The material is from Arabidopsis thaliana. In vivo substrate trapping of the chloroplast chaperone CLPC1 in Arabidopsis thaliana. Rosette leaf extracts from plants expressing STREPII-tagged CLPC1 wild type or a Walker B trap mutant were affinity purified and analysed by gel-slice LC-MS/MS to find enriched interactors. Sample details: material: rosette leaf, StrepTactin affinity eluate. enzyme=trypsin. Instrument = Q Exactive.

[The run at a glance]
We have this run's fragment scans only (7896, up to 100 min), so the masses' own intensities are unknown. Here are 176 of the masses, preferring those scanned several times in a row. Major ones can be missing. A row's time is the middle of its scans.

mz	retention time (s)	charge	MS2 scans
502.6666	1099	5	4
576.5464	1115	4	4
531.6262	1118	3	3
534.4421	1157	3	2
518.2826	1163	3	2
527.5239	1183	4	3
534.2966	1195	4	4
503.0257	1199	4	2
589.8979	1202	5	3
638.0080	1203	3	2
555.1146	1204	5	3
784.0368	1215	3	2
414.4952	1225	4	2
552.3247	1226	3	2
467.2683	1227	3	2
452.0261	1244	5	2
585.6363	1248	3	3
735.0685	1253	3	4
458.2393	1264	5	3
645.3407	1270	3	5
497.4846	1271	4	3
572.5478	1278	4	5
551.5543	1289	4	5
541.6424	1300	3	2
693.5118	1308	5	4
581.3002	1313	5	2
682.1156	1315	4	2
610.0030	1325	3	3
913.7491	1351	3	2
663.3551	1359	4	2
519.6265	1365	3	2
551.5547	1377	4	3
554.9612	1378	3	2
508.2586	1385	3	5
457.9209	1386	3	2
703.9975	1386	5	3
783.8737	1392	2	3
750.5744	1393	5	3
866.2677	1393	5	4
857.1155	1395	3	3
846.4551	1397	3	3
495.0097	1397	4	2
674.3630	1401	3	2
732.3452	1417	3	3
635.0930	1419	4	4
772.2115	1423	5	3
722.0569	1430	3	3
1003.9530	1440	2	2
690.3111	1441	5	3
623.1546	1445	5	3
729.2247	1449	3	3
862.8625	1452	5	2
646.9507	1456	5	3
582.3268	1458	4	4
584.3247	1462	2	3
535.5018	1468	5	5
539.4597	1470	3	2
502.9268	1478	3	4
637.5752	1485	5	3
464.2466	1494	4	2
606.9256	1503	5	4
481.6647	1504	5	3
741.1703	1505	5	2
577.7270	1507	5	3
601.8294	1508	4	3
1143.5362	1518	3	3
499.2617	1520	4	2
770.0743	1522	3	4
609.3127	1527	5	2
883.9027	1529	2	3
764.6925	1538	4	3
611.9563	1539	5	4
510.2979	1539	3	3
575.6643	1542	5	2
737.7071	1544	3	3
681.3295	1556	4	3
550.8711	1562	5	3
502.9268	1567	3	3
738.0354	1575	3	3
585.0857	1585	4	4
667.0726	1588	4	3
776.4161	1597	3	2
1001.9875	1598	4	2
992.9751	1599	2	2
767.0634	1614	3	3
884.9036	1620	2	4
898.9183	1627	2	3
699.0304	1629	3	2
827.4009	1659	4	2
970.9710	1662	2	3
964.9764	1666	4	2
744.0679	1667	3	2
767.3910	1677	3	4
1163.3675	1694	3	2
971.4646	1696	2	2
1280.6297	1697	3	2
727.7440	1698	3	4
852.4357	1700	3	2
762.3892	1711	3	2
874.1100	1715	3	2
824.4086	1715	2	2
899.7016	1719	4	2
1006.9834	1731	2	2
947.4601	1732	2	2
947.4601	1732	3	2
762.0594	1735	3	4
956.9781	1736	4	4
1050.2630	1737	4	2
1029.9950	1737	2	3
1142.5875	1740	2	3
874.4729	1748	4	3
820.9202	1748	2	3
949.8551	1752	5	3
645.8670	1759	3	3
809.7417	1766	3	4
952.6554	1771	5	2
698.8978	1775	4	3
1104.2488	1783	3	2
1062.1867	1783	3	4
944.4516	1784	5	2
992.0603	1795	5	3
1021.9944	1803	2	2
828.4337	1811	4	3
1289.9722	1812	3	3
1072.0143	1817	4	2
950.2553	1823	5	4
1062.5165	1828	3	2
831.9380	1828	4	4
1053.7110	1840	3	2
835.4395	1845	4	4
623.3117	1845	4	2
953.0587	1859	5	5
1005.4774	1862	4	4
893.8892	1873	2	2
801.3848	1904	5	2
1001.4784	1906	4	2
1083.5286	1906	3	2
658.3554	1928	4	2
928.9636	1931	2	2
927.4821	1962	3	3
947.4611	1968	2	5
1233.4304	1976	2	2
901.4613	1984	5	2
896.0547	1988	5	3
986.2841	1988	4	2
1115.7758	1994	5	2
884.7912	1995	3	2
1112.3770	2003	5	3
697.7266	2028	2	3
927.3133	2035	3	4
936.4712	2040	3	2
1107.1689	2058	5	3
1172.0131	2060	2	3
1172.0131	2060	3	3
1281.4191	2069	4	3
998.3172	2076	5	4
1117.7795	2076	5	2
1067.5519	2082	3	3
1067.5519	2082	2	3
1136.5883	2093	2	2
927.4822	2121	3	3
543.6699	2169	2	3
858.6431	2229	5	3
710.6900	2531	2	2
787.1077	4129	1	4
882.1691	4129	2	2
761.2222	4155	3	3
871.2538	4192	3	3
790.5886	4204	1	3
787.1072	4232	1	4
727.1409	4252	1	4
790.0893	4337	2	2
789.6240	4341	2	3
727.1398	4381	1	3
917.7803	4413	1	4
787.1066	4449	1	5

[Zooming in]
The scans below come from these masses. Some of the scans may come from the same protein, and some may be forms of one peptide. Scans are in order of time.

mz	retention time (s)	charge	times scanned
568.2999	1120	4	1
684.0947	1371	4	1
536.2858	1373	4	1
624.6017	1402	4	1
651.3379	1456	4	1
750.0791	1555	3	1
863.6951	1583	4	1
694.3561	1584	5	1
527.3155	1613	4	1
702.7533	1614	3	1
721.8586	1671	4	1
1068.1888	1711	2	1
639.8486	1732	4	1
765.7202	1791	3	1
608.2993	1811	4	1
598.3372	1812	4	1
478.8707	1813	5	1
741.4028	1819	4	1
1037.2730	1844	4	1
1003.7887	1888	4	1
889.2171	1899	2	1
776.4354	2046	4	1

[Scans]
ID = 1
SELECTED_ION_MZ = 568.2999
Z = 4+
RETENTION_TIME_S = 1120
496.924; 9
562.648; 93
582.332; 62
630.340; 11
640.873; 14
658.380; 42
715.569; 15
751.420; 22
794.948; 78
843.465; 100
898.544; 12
Sequences that fit: no confident match

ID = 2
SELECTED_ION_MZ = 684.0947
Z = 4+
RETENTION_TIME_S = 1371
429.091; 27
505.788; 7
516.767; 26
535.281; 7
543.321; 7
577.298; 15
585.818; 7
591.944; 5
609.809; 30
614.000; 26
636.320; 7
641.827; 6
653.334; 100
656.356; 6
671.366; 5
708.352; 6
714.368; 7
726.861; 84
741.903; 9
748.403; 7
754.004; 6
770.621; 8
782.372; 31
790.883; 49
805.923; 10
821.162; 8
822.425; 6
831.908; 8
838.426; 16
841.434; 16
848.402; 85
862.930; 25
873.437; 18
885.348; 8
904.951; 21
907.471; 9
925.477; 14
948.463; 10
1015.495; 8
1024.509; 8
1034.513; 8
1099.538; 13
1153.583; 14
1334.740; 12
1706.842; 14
Sequences that fit:
1. LTGKHETASIDQFSWGVANRGCSIR, probability 0.90
Protein: Glutamine synthetase, chloroplastic/mitochondrial (GLN2, Q43127)
Ion assignments:
y_10++: 516.77
b_11++: 577.30
y_11++: 609.81
y_12++: 653.33
y_13++: 726.86
y_14-NH3++: 782.37
y_14++: 790.88
b_8: 838.43
y_15++: 848.40
y_16++: 904.95
b_9-H2O: 907.47
b_9: 925.48
y_17++: 948.46
y_10-NH3: 1015.50
y_19++: 1034.51
b_11: 1153.58

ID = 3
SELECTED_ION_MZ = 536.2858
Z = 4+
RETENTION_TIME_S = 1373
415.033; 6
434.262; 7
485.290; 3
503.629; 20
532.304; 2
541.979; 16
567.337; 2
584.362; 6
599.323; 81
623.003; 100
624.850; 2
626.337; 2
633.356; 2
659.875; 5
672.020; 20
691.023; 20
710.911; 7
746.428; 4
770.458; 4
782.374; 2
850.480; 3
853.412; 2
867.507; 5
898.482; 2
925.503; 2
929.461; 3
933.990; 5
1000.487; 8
Sequences that fit:
1. AGFAGDDAPRAVFPSVVGRPR, probability 0.99
Protein: Actin-2 (ACT2, Q96292) (or a close relative)
Ion assignments:
y_8++: 434.26
y_4: 485.29
y_14+++: 503.63
y_15+++: 541.98
y_5-NH3: 567.34
y_5: 584.36
y_17+++: 599.32
y_18+++: 623.00
y_19+++: 672.02
y_20+++: 691.02
y_13-NH3++: 710.91
y_14-NH3++: 746.43
y_7: 770.46
y_8-NH3: 850.48
y_8: 867.51
y_17++: 898.48
y_18-NH3++: 925.50
y_18++: 933.99

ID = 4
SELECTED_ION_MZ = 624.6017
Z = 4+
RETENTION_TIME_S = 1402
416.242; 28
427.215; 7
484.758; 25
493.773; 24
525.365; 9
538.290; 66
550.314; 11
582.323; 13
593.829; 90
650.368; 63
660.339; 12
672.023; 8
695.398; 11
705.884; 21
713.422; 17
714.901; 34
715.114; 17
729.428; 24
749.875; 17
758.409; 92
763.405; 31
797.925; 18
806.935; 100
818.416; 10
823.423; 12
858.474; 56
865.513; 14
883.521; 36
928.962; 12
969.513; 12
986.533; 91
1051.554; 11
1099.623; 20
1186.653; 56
Sequences that fit:
1. AVLKIGATEPSELSIQENAKGLAR, probability 0.90
Protein: Fructose-bisphosphate aldolase 5, cytosolic (FBA5, O65581)
Ion assignments:
PSEL internal: 427.22
y_9-H2O++: 484.76
y_9++: 493.77
y_15+++: 538.29
y_10++: 550.31
y_11++: 593.83
y_12++: 650.37
y_13-H2O++: 705.88
y_13++: 714.90
y_7: 729.43
y_14++: 758.41
y_15-H2O++: 797.93
y_15++: 806.94
y_8: 858.47
b_9-H2O: 865.51
b_9: 883.52
y_9-NH3: 969.51
y_9: 986.53
y_10: 1099.62
y_11: 1186.65

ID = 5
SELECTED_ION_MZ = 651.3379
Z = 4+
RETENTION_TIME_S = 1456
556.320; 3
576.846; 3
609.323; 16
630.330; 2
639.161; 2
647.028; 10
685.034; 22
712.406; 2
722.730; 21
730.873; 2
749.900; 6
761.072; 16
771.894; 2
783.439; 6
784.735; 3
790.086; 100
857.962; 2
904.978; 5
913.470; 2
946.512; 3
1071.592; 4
Sequences that fit: unidentified

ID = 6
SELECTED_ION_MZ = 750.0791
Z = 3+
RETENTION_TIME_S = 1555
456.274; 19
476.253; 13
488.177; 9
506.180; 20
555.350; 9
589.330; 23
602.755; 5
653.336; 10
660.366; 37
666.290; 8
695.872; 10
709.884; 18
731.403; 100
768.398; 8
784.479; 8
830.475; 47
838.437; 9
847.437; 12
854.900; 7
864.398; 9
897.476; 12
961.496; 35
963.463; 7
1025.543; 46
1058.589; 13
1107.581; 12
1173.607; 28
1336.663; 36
Sequences that fit:
1. VVKEVTGAKYDDLVAAIETAR, probability 0.99
Protein: Thioredoxin F1, chloroplastic (At3g02730, Q9XFH8)
Ion assignments:
b_4: 456.27
y_4: 476.25
b_5: 555.35
y_5: 589.33
b_12++: 653.34
y_6: 660.37
b_13++: 709.88
y_7: 731.40
y_14++: 768.40
y_8: 830.48
y_16-H2O++: 838.44
y_16++: 847.44
y_18++: 961.50
y_19++: 1025.54
y_10: 1058.59
y_11: 1173.61
y_12: 1336.66

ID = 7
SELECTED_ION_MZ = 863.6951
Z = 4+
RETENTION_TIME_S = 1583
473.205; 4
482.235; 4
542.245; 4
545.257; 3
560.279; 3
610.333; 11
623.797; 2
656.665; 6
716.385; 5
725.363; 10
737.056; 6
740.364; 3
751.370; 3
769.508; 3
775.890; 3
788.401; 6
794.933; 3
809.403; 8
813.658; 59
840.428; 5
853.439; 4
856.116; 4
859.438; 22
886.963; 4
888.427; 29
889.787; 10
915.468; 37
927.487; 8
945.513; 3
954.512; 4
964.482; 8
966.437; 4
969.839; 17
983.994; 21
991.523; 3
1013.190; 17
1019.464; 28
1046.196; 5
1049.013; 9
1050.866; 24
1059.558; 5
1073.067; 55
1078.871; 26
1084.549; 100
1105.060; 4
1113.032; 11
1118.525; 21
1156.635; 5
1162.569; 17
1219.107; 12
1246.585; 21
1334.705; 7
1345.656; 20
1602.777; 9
Sequences that fit:
1. TVTNEQLTKLVEEHGAVEKVQVMYDKYSGR, probability 0.99
Protein: Small ribosomal subunit protein cS22 (PSRP2, Q8VYM4)
Ion assignments:
y_4: 482.24
b_5: 545.26
y_5: 610.33
y_10++: 623.80
y_6: 725.36
y_27++++: 788.40
y_28++++: 813.66
b_15++: 840.43
p-NH3++++: 859.44
y_15++: 886.96
y_7: 888.43
y_16++: 915.47
y_25+++: 969.84
y_17++: 983.99
y_8: 1019.46
y_27+++: 1050.87
y_28+++: 1084.55
y_19++: 1113.03
y_9: 1118.53
y_20++: 1162.57
y_21++: 1219.11
y_10: 1246.59
y_11: 1345.66
y_13: 1602.78

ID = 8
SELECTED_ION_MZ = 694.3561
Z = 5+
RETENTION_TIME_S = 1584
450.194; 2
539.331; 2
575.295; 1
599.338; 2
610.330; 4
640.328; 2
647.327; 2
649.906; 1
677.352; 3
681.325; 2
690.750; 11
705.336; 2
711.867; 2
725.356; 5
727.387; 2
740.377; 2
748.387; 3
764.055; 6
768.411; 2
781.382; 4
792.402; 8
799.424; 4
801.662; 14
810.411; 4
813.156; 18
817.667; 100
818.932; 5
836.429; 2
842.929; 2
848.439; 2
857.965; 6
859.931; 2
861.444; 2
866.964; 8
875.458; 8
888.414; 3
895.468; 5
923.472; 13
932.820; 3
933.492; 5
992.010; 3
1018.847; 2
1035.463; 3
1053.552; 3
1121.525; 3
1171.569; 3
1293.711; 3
Relative to scan 7, this peptide measures about 15.99 Da heavier. Recurring here: that scan's y_5, y_6 and y_7. Moved by the same mass, divided by the ion's charge: scan 7's y_8 to 1035.46, y_16++ to 923.47, y_17++ to 992.01.
Sequences that fit:
1. TVTNEQLTKLVEEHGAVEKVQVM[+15.9949]YDKYSGR, probability 0.60
Protein: Small ribosomal subunit protein cS22 (PSRP2, Q8VYM4), if the peptide is right
Ion assignments:
y_5: 610.33
y_11++: 681.33
p-H2O^5: 690.75
y_6: 725.36
b_16-H2O++: 866.96
y_7: 888.41
y_16++: 923.47
y_17++: 992.01
y_8: 1035.46

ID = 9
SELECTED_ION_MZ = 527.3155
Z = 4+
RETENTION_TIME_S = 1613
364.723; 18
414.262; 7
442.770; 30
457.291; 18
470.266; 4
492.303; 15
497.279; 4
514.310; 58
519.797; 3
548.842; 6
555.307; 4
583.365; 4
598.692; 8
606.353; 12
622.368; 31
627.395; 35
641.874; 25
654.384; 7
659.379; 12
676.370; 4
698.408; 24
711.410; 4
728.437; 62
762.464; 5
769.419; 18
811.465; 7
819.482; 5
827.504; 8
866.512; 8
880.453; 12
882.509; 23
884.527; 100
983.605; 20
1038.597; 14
Sequences that fit:
1. LQAGVNKLADLVGVTLGPKGR, probability 0.99
Protein: Chaperonin 60 subunit beta 1, chloroplastic (CPN60B1, P21240) (or a close relative)
Ion assignments:
y_7++: 364.72
y_8++: 414.26
y_9++: 442.77
y_4: 457.29
y_10++: 492.30
y_5-NH3: 497.28
y_5: 514.31
y_11++: 548.84
y_18+++: 598.69
y_12++: 606.35
y_19+++: 622.37
y_6: 627.40
y_13++: 641.87
y_14++: 698.41
b_7: 711.41
y_7: 728.44
y_15++: 762.46
y_16++: 819.48
y_8: 827.50
y_9-H2O: 866.51
y_9: 884.53
y_10: 983.61

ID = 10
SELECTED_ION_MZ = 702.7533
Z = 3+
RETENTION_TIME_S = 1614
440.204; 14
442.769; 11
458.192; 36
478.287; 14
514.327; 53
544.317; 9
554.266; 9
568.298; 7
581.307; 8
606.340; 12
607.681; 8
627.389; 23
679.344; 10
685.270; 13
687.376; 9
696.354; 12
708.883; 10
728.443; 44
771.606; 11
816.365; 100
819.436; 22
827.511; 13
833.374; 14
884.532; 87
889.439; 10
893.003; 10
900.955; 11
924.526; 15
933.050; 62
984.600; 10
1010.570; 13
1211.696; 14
The same neutral mass as scan 9, at another charge and at about the same time. Recurring here: scan 9's y_6, y_7, y_8, y_9 and y_9++.
Sequences that fit:
1. LQAGVNKLADLVGVTLGPKGR, probability 0.90
Protein: Chaperonin 60 subunit beta 1, chloroplastic (CPN60B1, P21240) (or a close relative)
Ion assignments:
y_9++: 442.77
y_6: 627.39
y_7: 728.44
y_8: 827.51
y_9: 884.53
y_19++: 933.05
b_10: 1010.57
y_12: 1211.70

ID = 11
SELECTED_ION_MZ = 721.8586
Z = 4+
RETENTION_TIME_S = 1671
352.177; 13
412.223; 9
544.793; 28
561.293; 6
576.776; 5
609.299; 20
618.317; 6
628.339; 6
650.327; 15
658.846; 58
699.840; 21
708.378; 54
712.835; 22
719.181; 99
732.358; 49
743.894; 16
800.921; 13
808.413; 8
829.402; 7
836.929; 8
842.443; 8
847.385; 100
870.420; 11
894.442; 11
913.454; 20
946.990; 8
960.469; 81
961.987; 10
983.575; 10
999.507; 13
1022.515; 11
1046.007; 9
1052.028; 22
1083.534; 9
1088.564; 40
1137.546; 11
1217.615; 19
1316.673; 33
Sequences that fit:
1. FGFATMKSVEDANAVVEKLN[+0.9840]GNTVEGR, probability 0.90
Protein: Small ribosomal subunit protein cS22 (PSRP2, Q8VYM4)
Ion assignments:
y_10++: 544.79
y_5: 561.29
y_11++: 609.30
y_12-NH3++: 650.33
y_12++: 658.85
y_13++: 708.38
y_7: 732.36
y_14++: 743.89
y_15++: 800.92
y_8: 847.39
b_8: 870.42
y_9: 960.47
y_19-NH3++: 999.51
y_10: 1088.56
y_11: 1217.62
y_12: 1316.67

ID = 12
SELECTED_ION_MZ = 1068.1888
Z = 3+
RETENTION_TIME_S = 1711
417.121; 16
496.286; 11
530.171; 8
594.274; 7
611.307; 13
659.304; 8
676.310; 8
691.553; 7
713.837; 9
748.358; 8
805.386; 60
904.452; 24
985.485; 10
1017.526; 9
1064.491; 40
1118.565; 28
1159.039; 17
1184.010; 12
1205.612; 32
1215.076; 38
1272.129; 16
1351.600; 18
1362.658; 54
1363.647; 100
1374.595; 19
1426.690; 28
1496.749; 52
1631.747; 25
Sequences that fit: no reliable match

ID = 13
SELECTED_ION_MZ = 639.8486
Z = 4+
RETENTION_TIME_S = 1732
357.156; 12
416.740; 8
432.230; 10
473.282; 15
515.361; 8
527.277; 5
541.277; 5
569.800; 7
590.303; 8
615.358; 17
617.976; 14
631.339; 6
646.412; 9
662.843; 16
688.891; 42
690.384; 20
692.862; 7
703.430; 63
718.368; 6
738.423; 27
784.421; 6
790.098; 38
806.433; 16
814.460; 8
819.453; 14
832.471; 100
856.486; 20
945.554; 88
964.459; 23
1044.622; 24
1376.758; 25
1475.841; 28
Sequences that fit:
1. TSWLDNKHVVFGQVIEGMKLVR, probability 0.99
Protein: Peptidyl-prolyl cis-trans isomerase CYP20-3, chloroplastic (CYP20-3, P34791)
Ion assignments:
b_3-H2O: 357.16
y_7++: 416.74
y_8++: 473.28
y_4: 515.36
b_9++: 541.28
y_11++: 615.36
y_5: 646.41
y_12++: 688.89
y_18+++: 690.38
b_12++: 692.86
y_6: 703.43
y_13++: 738.42
y_20+++: 790.10
y_7-H2O: 814.46
y_7: 832.47
y_15++: 856.49
y_8: 945.55
b_8-H2O: 964.46
y_9: 1044.62
y_12: 1376.76
y_13: 1475.84

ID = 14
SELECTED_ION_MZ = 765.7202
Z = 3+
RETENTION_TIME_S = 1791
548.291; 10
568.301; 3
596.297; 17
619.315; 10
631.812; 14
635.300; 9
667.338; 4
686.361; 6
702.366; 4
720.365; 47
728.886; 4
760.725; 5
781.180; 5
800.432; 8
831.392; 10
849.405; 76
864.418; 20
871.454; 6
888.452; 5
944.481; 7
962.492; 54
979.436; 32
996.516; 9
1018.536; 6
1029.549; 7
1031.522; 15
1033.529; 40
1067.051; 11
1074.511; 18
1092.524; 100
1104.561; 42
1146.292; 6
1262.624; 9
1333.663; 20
Sequences that fit:
1. EVTGAKYDDLVAAIETARSAASG, probability 0.99
Protein: Thioredoxin F1, chloroplastic (At3g02730, Q9XFH8)
Ion assignments:
b_6-H2O: 568.30
b_11++: 596.30
y_7: 619.32
b_12++: 631.81
b_13++: 667.34
y_8: 720.37
y_9-H2O: 831.39
y_9: 849.41
b_8: 864.42
y_10-H2O: 944.48
y_10: 962.49
b_9: 979.44
b_20++: 1031.52
y_11: 1033.53
b_21++: 1067.05
b_10-H2O: 1074.51
b_10: 1092.52
y_12: 1104.56
b_12: 1262.62
b_13: 1333.66

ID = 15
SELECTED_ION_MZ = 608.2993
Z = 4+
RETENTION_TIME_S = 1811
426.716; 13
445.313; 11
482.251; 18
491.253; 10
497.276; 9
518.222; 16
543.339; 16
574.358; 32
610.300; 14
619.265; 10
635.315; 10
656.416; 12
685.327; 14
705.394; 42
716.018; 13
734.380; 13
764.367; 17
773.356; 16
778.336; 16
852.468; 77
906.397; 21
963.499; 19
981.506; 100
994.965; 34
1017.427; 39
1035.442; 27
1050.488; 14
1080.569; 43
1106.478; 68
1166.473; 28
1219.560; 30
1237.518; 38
Sequences that fit:
1. LAEQAERYEEMVEFMEKVAK, probability 0.90
Protein: 14-3-3-like protein GF14 chi (GRF1, P42643) (or a close relative)
Ion assignments:
y_4: 445.31
y_8-H2O++: 482.25
y_8++: 491.25
y_5: 574.36
y_6: 705.39
y_7: 852.47
y_8-H2O: 963.50
y_8: 981.51
y_16++: 994.97
y_17-NH3++: 1050.49
y_9: 1080.57
b_10: 1219.56

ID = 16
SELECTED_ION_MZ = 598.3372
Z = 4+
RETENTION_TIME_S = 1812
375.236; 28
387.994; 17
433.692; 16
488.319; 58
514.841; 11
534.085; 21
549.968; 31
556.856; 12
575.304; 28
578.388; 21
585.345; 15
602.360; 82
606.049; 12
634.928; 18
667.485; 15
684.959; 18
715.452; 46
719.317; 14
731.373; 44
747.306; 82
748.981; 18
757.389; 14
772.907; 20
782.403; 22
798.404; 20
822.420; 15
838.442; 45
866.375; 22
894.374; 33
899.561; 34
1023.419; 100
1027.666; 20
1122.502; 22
Sequences that fit:
1. SMREEGGFEVIKKAILNLSLR, probability 0.99
Protein: Glutamine synthetase, chloroplastic/mitochondrial (GLN2, Q43127)
Ion assignments:
y_3: 375.24
y_4: 488.32
y_10++: 578.39
y_5-NH3: 585.35
y_5: 602.36
y_11++: 634.93
y_6: 715.45
a_7: 719.32
b_7: 747.31
y_13++: 748.98
b_14-H2O++: 772.91
b_15++: 838.44
b_8: 894.37
y_8: 899.56
b_9: 1023.42
y_9: 1027.67
b_10: 1122.50

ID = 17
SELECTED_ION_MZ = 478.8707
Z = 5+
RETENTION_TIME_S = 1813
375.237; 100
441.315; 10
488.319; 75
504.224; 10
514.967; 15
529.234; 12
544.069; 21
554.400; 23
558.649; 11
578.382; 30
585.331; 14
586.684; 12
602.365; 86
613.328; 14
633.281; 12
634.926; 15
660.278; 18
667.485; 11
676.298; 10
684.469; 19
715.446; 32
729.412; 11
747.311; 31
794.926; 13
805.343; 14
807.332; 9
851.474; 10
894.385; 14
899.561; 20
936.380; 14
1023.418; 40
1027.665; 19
Same neutral mass as scan 16, at another charge and at about the same time. Shared peaks include scan 16's y_3, y_4, y_5, y_6, y_8, y_9, y_10++ and y_11++.
Sequences that fit:
1. SMREEGGFEVIKKAILNLSLR, probability 0.99
Protein: Glutamine synthetase, chloroplastic/mitochondrial (GLN2, Q43127)
Ion assignments:
y_3: 375.24
y_4: 488.32
b_4: 504.22
y_10++: 578.38
y_5-NH3: 585.33
y_16+++: 586.68
y_5: 602.37
y_11++: 634.93
y_12++: 684.47
y_6: 715.45
b_7: 747.31
b_8: 894.39
y_8: 899.56
b_9: 1023.42
y_9: 1027.67

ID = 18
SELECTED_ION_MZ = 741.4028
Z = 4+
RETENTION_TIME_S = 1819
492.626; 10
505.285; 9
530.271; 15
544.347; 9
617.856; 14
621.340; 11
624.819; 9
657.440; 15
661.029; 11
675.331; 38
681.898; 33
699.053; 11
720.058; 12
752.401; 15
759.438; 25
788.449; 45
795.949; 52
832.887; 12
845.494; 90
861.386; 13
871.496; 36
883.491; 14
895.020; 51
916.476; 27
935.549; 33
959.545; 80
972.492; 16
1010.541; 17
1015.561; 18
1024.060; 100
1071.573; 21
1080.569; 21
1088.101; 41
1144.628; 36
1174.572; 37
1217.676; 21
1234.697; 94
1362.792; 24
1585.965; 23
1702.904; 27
Sequences that fit:
1. SKTTEQLQEEVVDLKGELFMLRLQK, probability 0.99
Protein: Large ribosomal subunit protein uL29c (RPL29, Q9FJP3)
Ion assignments:
y_12+++: 492.63
LFML internal: 505.29
y_4: 544.35
y_10++: 617.86
y_5: 657.44
b_6: 675.33
y_11++: 681.90
y_13++: 795.95
y_14++: 845.49
y_15++: 895.02
b_8: 916.48
y_7: 935.55
y_16++: 959.55
y_17-NH3++: 1015.56
y_17++: 1024.06
y_18++: 1088.10
y_19++: 1144.63
b_10: 1174.57
y_10-NH3: 1217.68
y_10: 1234.70
y_11: 1362.79

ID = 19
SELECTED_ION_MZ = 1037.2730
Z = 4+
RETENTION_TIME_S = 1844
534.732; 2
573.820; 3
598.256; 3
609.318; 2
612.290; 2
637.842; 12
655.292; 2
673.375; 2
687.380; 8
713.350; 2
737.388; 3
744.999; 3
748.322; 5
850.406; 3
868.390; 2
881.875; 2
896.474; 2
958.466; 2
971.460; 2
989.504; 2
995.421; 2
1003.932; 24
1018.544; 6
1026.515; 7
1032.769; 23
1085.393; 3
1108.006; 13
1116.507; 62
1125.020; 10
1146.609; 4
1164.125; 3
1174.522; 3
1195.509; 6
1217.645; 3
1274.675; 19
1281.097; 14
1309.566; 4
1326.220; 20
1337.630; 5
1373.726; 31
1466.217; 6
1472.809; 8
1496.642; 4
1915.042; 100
Sequences that fit:
1. YLLERITEQAGVVLTLDPKPIEGDWNGAGC[+57.0215]HTNYSTK, probability 0.90
Protein: Glutamine synthetase, chloroplastic/mitochondrial (GLN2, Q43127)
Ion assignments:
b_9++: 573.82
y_11++: 598.26
y_5: 612.29
b_11++: 637.84
y_12++: 655.29
b_12++: 687.38
y_6: 713.35
y_13++: 748.32
y_7: 850.41
y_18-NH3++: 995.42
y_18++: 1003.93
b_8: 1018.54
p-H2O++++: 1032.77
y_20-NH3++: 1108.01
y_20++: 1116.51
b_9: 1146.61
y_11: 1195.51
b_10: 1217.65
b_11: 1274.68
y_23++: 1281.10
y_12: 1309.57
b_24++: 1326.22
y_24++: 1337.63
b_12: 1373.73
b_13: 1472.81
b_17: 1915.04

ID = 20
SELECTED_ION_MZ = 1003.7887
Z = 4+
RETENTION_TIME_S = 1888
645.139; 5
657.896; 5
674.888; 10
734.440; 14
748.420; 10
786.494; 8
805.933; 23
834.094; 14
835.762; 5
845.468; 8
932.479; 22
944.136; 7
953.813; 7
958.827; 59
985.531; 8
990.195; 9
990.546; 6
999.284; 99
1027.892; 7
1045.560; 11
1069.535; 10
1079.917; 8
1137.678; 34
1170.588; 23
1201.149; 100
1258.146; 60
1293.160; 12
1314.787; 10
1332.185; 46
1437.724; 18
Sequences that fit: no reliable match

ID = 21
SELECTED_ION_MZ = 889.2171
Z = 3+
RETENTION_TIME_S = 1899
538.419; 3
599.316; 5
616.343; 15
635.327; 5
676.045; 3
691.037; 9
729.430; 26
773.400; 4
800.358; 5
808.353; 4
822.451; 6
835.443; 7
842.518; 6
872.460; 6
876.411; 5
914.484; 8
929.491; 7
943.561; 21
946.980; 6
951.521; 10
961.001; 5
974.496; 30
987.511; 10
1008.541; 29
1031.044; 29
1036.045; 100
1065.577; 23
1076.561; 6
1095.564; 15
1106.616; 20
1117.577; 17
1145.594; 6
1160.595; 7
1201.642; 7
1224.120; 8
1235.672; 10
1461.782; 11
Sequences that fit: none found

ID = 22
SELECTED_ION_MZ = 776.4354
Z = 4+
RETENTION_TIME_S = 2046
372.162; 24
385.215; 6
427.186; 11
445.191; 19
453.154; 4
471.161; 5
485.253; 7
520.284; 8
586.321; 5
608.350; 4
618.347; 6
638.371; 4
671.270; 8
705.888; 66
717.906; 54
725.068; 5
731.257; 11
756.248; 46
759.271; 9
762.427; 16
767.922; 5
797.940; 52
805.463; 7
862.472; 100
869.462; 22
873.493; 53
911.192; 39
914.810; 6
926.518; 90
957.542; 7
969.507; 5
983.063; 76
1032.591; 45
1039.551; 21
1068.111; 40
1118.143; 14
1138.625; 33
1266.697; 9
Sequences that fit:
1. YAHIGDVIVAVIKEAIPNTPLERSEVIR, probability 0.90
Protein: Large ribosomal subunit protein uL14c (rpl14, P56792)
Ion assignments:
b_3: 372.16
b_4: 485.25
b_10++: 520.28
y_5-NH3: 586.32
y_12++: 705.89
y_13++: 762.43
y_14++: 797.94
y_15++: 862.47
b_8: 869.46
y_24+++: 873.49
y_25+++: 911.19
y_16++: 926.52
y_17++: 983.06
y_18++: 1032.59
b_10: 1039.55
y_19++: 1068.11
b_11: 1138.63

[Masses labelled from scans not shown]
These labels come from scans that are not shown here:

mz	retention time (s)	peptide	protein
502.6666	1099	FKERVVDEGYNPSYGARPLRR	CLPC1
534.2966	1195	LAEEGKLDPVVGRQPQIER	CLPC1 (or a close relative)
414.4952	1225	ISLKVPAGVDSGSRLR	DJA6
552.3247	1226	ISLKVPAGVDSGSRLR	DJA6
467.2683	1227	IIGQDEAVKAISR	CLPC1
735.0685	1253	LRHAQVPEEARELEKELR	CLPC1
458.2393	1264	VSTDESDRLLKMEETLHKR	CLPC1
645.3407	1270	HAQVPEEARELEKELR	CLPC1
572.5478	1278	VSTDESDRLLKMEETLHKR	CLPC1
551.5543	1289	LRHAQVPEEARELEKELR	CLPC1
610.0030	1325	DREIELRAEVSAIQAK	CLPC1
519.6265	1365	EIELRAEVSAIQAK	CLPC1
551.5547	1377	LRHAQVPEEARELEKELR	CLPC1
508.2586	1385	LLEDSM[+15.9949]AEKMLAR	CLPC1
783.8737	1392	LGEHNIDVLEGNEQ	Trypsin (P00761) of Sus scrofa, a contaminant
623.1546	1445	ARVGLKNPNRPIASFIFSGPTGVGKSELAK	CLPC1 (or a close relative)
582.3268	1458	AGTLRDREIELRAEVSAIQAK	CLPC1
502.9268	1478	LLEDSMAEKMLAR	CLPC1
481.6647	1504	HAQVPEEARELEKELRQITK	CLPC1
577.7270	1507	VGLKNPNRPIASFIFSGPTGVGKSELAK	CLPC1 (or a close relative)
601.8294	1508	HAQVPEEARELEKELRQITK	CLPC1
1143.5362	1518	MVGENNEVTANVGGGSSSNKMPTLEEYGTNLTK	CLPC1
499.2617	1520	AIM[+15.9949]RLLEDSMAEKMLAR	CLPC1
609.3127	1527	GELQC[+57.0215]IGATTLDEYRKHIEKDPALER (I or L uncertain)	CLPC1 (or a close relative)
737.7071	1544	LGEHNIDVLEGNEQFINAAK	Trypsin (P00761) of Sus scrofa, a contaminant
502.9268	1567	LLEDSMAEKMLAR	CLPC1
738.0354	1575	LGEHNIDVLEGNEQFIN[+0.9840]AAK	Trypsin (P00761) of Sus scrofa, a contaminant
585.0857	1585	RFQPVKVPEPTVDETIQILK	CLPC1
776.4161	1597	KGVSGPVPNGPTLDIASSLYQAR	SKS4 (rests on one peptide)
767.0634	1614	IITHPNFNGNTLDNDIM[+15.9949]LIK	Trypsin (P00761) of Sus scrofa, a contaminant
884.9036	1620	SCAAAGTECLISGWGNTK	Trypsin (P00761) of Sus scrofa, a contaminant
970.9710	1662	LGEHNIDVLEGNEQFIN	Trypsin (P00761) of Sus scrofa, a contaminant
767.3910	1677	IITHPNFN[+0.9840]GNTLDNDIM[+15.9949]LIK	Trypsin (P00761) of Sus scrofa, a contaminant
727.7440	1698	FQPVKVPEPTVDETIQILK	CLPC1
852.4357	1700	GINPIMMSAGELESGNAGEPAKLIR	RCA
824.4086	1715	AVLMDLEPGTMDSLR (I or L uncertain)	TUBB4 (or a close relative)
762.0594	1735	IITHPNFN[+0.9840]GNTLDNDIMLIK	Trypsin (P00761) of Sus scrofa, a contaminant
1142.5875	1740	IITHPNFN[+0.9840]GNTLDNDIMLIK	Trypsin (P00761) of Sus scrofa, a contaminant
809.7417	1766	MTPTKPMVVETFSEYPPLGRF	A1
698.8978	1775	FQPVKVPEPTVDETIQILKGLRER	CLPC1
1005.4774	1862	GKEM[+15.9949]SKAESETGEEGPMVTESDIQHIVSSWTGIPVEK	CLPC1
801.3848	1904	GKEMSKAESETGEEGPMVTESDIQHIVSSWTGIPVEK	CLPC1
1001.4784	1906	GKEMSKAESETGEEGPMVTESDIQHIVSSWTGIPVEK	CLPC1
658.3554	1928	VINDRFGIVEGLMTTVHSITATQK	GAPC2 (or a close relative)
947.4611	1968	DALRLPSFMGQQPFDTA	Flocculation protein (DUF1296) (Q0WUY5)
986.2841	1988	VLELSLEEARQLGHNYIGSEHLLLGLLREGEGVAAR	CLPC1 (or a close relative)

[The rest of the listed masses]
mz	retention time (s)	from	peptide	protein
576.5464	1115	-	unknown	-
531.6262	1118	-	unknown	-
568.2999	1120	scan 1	unknown	-
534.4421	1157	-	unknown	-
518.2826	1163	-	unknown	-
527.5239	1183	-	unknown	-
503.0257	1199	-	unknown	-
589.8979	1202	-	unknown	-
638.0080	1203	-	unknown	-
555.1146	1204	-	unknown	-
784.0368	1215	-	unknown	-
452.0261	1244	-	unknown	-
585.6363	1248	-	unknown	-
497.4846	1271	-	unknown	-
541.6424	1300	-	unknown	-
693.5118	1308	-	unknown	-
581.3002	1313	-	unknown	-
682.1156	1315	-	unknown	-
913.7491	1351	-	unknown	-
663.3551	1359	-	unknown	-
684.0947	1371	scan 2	LTGKHETASIDQFSWGVANRGCSIR	GLN2
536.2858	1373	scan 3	AGFAGDDAPRAVFPSVVGRPR	ACT2 (or a close relative)
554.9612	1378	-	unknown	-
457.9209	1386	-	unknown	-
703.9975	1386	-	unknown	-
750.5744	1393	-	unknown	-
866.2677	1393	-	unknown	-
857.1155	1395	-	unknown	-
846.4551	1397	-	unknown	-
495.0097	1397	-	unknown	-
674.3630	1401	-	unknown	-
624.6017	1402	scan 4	AVLKIGATEPSELSIQENAKGLAR	FBA5
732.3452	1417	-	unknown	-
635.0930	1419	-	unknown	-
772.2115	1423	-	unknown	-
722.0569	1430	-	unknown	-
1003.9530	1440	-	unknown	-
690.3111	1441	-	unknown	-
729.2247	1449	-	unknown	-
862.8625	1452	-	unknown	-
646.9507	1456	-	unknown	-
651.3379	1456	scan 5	unknown	-
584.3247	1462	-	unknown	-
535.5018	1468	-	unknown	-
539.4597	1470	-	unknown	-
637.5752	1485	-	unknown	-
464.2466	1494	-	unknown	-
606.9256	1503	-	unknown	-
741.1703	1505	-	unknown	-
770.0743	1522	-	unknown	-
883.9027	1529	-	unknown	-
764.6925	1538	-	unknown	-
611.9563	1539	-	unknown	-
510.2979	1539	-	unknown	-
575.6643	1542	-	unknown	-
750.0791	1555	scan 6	VVKEVTGAKYDDLVAAIETAR	At3g02730
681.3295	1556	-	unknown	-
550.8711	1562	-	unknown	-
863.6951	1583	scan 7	TVTNEQLTKLVEEHGAVEKVQVMYDKYSGR	PSRP2
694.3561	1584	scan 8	TVTNEQLTKLVEEHGAVEKVQVM[+15.9949]YDKYSGR (uncertain)	PSRP2, if the peptide is right
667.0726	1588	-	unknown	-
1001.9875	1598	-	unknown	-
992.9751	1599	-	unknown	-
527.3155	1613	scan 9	LQAGVNKLADLVGVTLGPKGR	CPN60B1 (or a close relative)
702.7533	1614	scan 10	LQAGVNKLADLVGVTLGPKGR	CPN60B1 (or a close relative)
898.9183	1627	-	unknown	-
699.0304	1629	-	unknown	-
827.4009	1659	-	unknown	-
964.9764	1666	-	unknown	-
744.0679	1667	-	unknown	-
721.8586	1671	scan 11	FGFATMKSVEDANAVVEKLN[+0.9840]GNTVEGR	PSRP2
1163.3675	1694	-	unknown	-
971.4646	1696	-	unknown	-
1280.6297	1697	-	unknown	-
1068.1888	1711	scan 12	unknown	-
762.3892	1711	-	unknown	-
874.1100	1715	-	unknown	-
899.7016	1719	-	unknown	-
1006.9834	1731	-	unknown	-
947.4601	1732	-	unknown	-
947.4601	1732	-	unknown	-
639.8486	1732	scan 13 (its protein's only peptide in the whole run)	TSWLDNKHVVFGQVIEGMKLVR	CYP20-3 (rests on one peptide)
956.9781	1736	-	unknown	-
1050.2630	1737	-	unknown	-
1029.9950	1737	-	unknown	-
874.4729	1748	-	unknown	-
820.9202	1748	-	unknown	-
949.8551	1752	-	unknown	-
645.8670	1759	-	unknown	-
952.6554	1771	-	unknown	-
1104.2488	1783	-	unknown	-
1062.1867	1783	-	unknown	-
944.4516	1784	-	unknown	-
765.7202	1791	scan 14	EVTGAKYDDLVAAIETARSAASG	At3g02730
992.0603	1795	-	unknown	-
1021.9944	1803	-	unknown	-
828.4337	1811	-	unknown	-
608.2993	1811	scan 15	LAEQAERYEEMVEFMEKVAK	GRF1 (or a close relative)
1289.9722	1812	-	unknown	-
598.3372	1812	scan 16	SMREEGGFEVIKKAILNLSLR	GLN2
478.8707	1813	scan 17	SMREEGGFEVIKKAILNLSLR	GLN2
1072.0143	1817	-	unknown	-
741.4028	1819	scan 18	SKTTEQLQEEVVDLKGELFMLRLQK	RPL29
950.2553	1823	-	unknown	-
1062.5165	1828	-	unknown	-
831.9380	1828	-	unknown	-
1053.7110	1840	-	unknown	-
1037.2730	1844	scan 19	YLLERITEQAGVVLTLDPKPIEGDWNGAGC[+57.0215]HTNYSTK	GLN2
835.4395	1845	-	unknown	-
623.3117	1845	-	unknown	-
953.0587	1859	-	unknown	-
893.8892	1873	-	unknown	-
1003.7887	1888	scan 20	unknown	-
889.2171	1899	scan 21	unknown	-
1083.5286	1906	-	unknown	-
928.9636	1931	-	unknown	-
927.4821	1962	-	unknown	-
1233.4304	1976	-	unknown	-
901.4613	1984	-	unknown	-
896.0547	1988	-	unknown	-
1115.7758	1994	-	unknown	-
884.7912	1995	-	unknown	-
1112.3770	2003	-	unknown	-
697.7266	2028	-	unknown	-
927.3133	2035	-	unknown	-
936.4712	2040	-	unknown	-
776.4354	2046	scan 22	YAHIGDVIVAVIKEAIPNTPLERSEVIR	rpl14
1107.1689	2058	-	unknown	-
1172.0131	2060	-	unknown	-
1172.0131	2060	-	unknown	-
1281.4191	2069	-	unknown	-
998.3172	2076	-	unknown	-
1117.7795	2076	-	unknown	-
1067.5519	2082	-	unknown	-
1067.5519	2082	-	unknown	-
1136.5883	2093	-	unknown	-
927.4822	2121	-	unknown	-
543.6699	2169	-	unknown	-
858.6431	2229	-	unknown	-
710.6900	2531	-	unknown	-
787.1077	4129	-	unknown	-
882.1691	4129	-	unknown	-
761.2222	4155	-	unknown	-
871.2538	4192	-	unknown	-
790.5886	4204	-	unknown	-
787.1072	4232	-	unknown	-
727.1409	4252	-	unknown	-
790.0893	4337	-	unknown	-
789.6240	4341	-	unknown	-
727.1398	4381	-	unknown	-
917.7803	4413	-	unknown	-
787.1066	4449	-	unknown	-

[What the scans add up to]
- Scans 2, 16, 17 and 19: 3 peptides of Glutamine synthetase, chloroplastic/mitochondrial (GLN2, Q43127). These scans cover residues 277-334 and 350-374 of its 430 residues.
- Scans 6 and 14: 2 peptides of Thioredoxin F1, chloroplastic (At3g02730, Q9XFH8). These scans cover residues 153-178 of its 178 residues.
- Scans 7 and 11: 2 peptides of Small ribosomal subunit protein cS22 (PSRP2, Q8VYM4). These scans cover residues 86-115 and 119-145 of its 253 residues. Scan 8 may belong here too.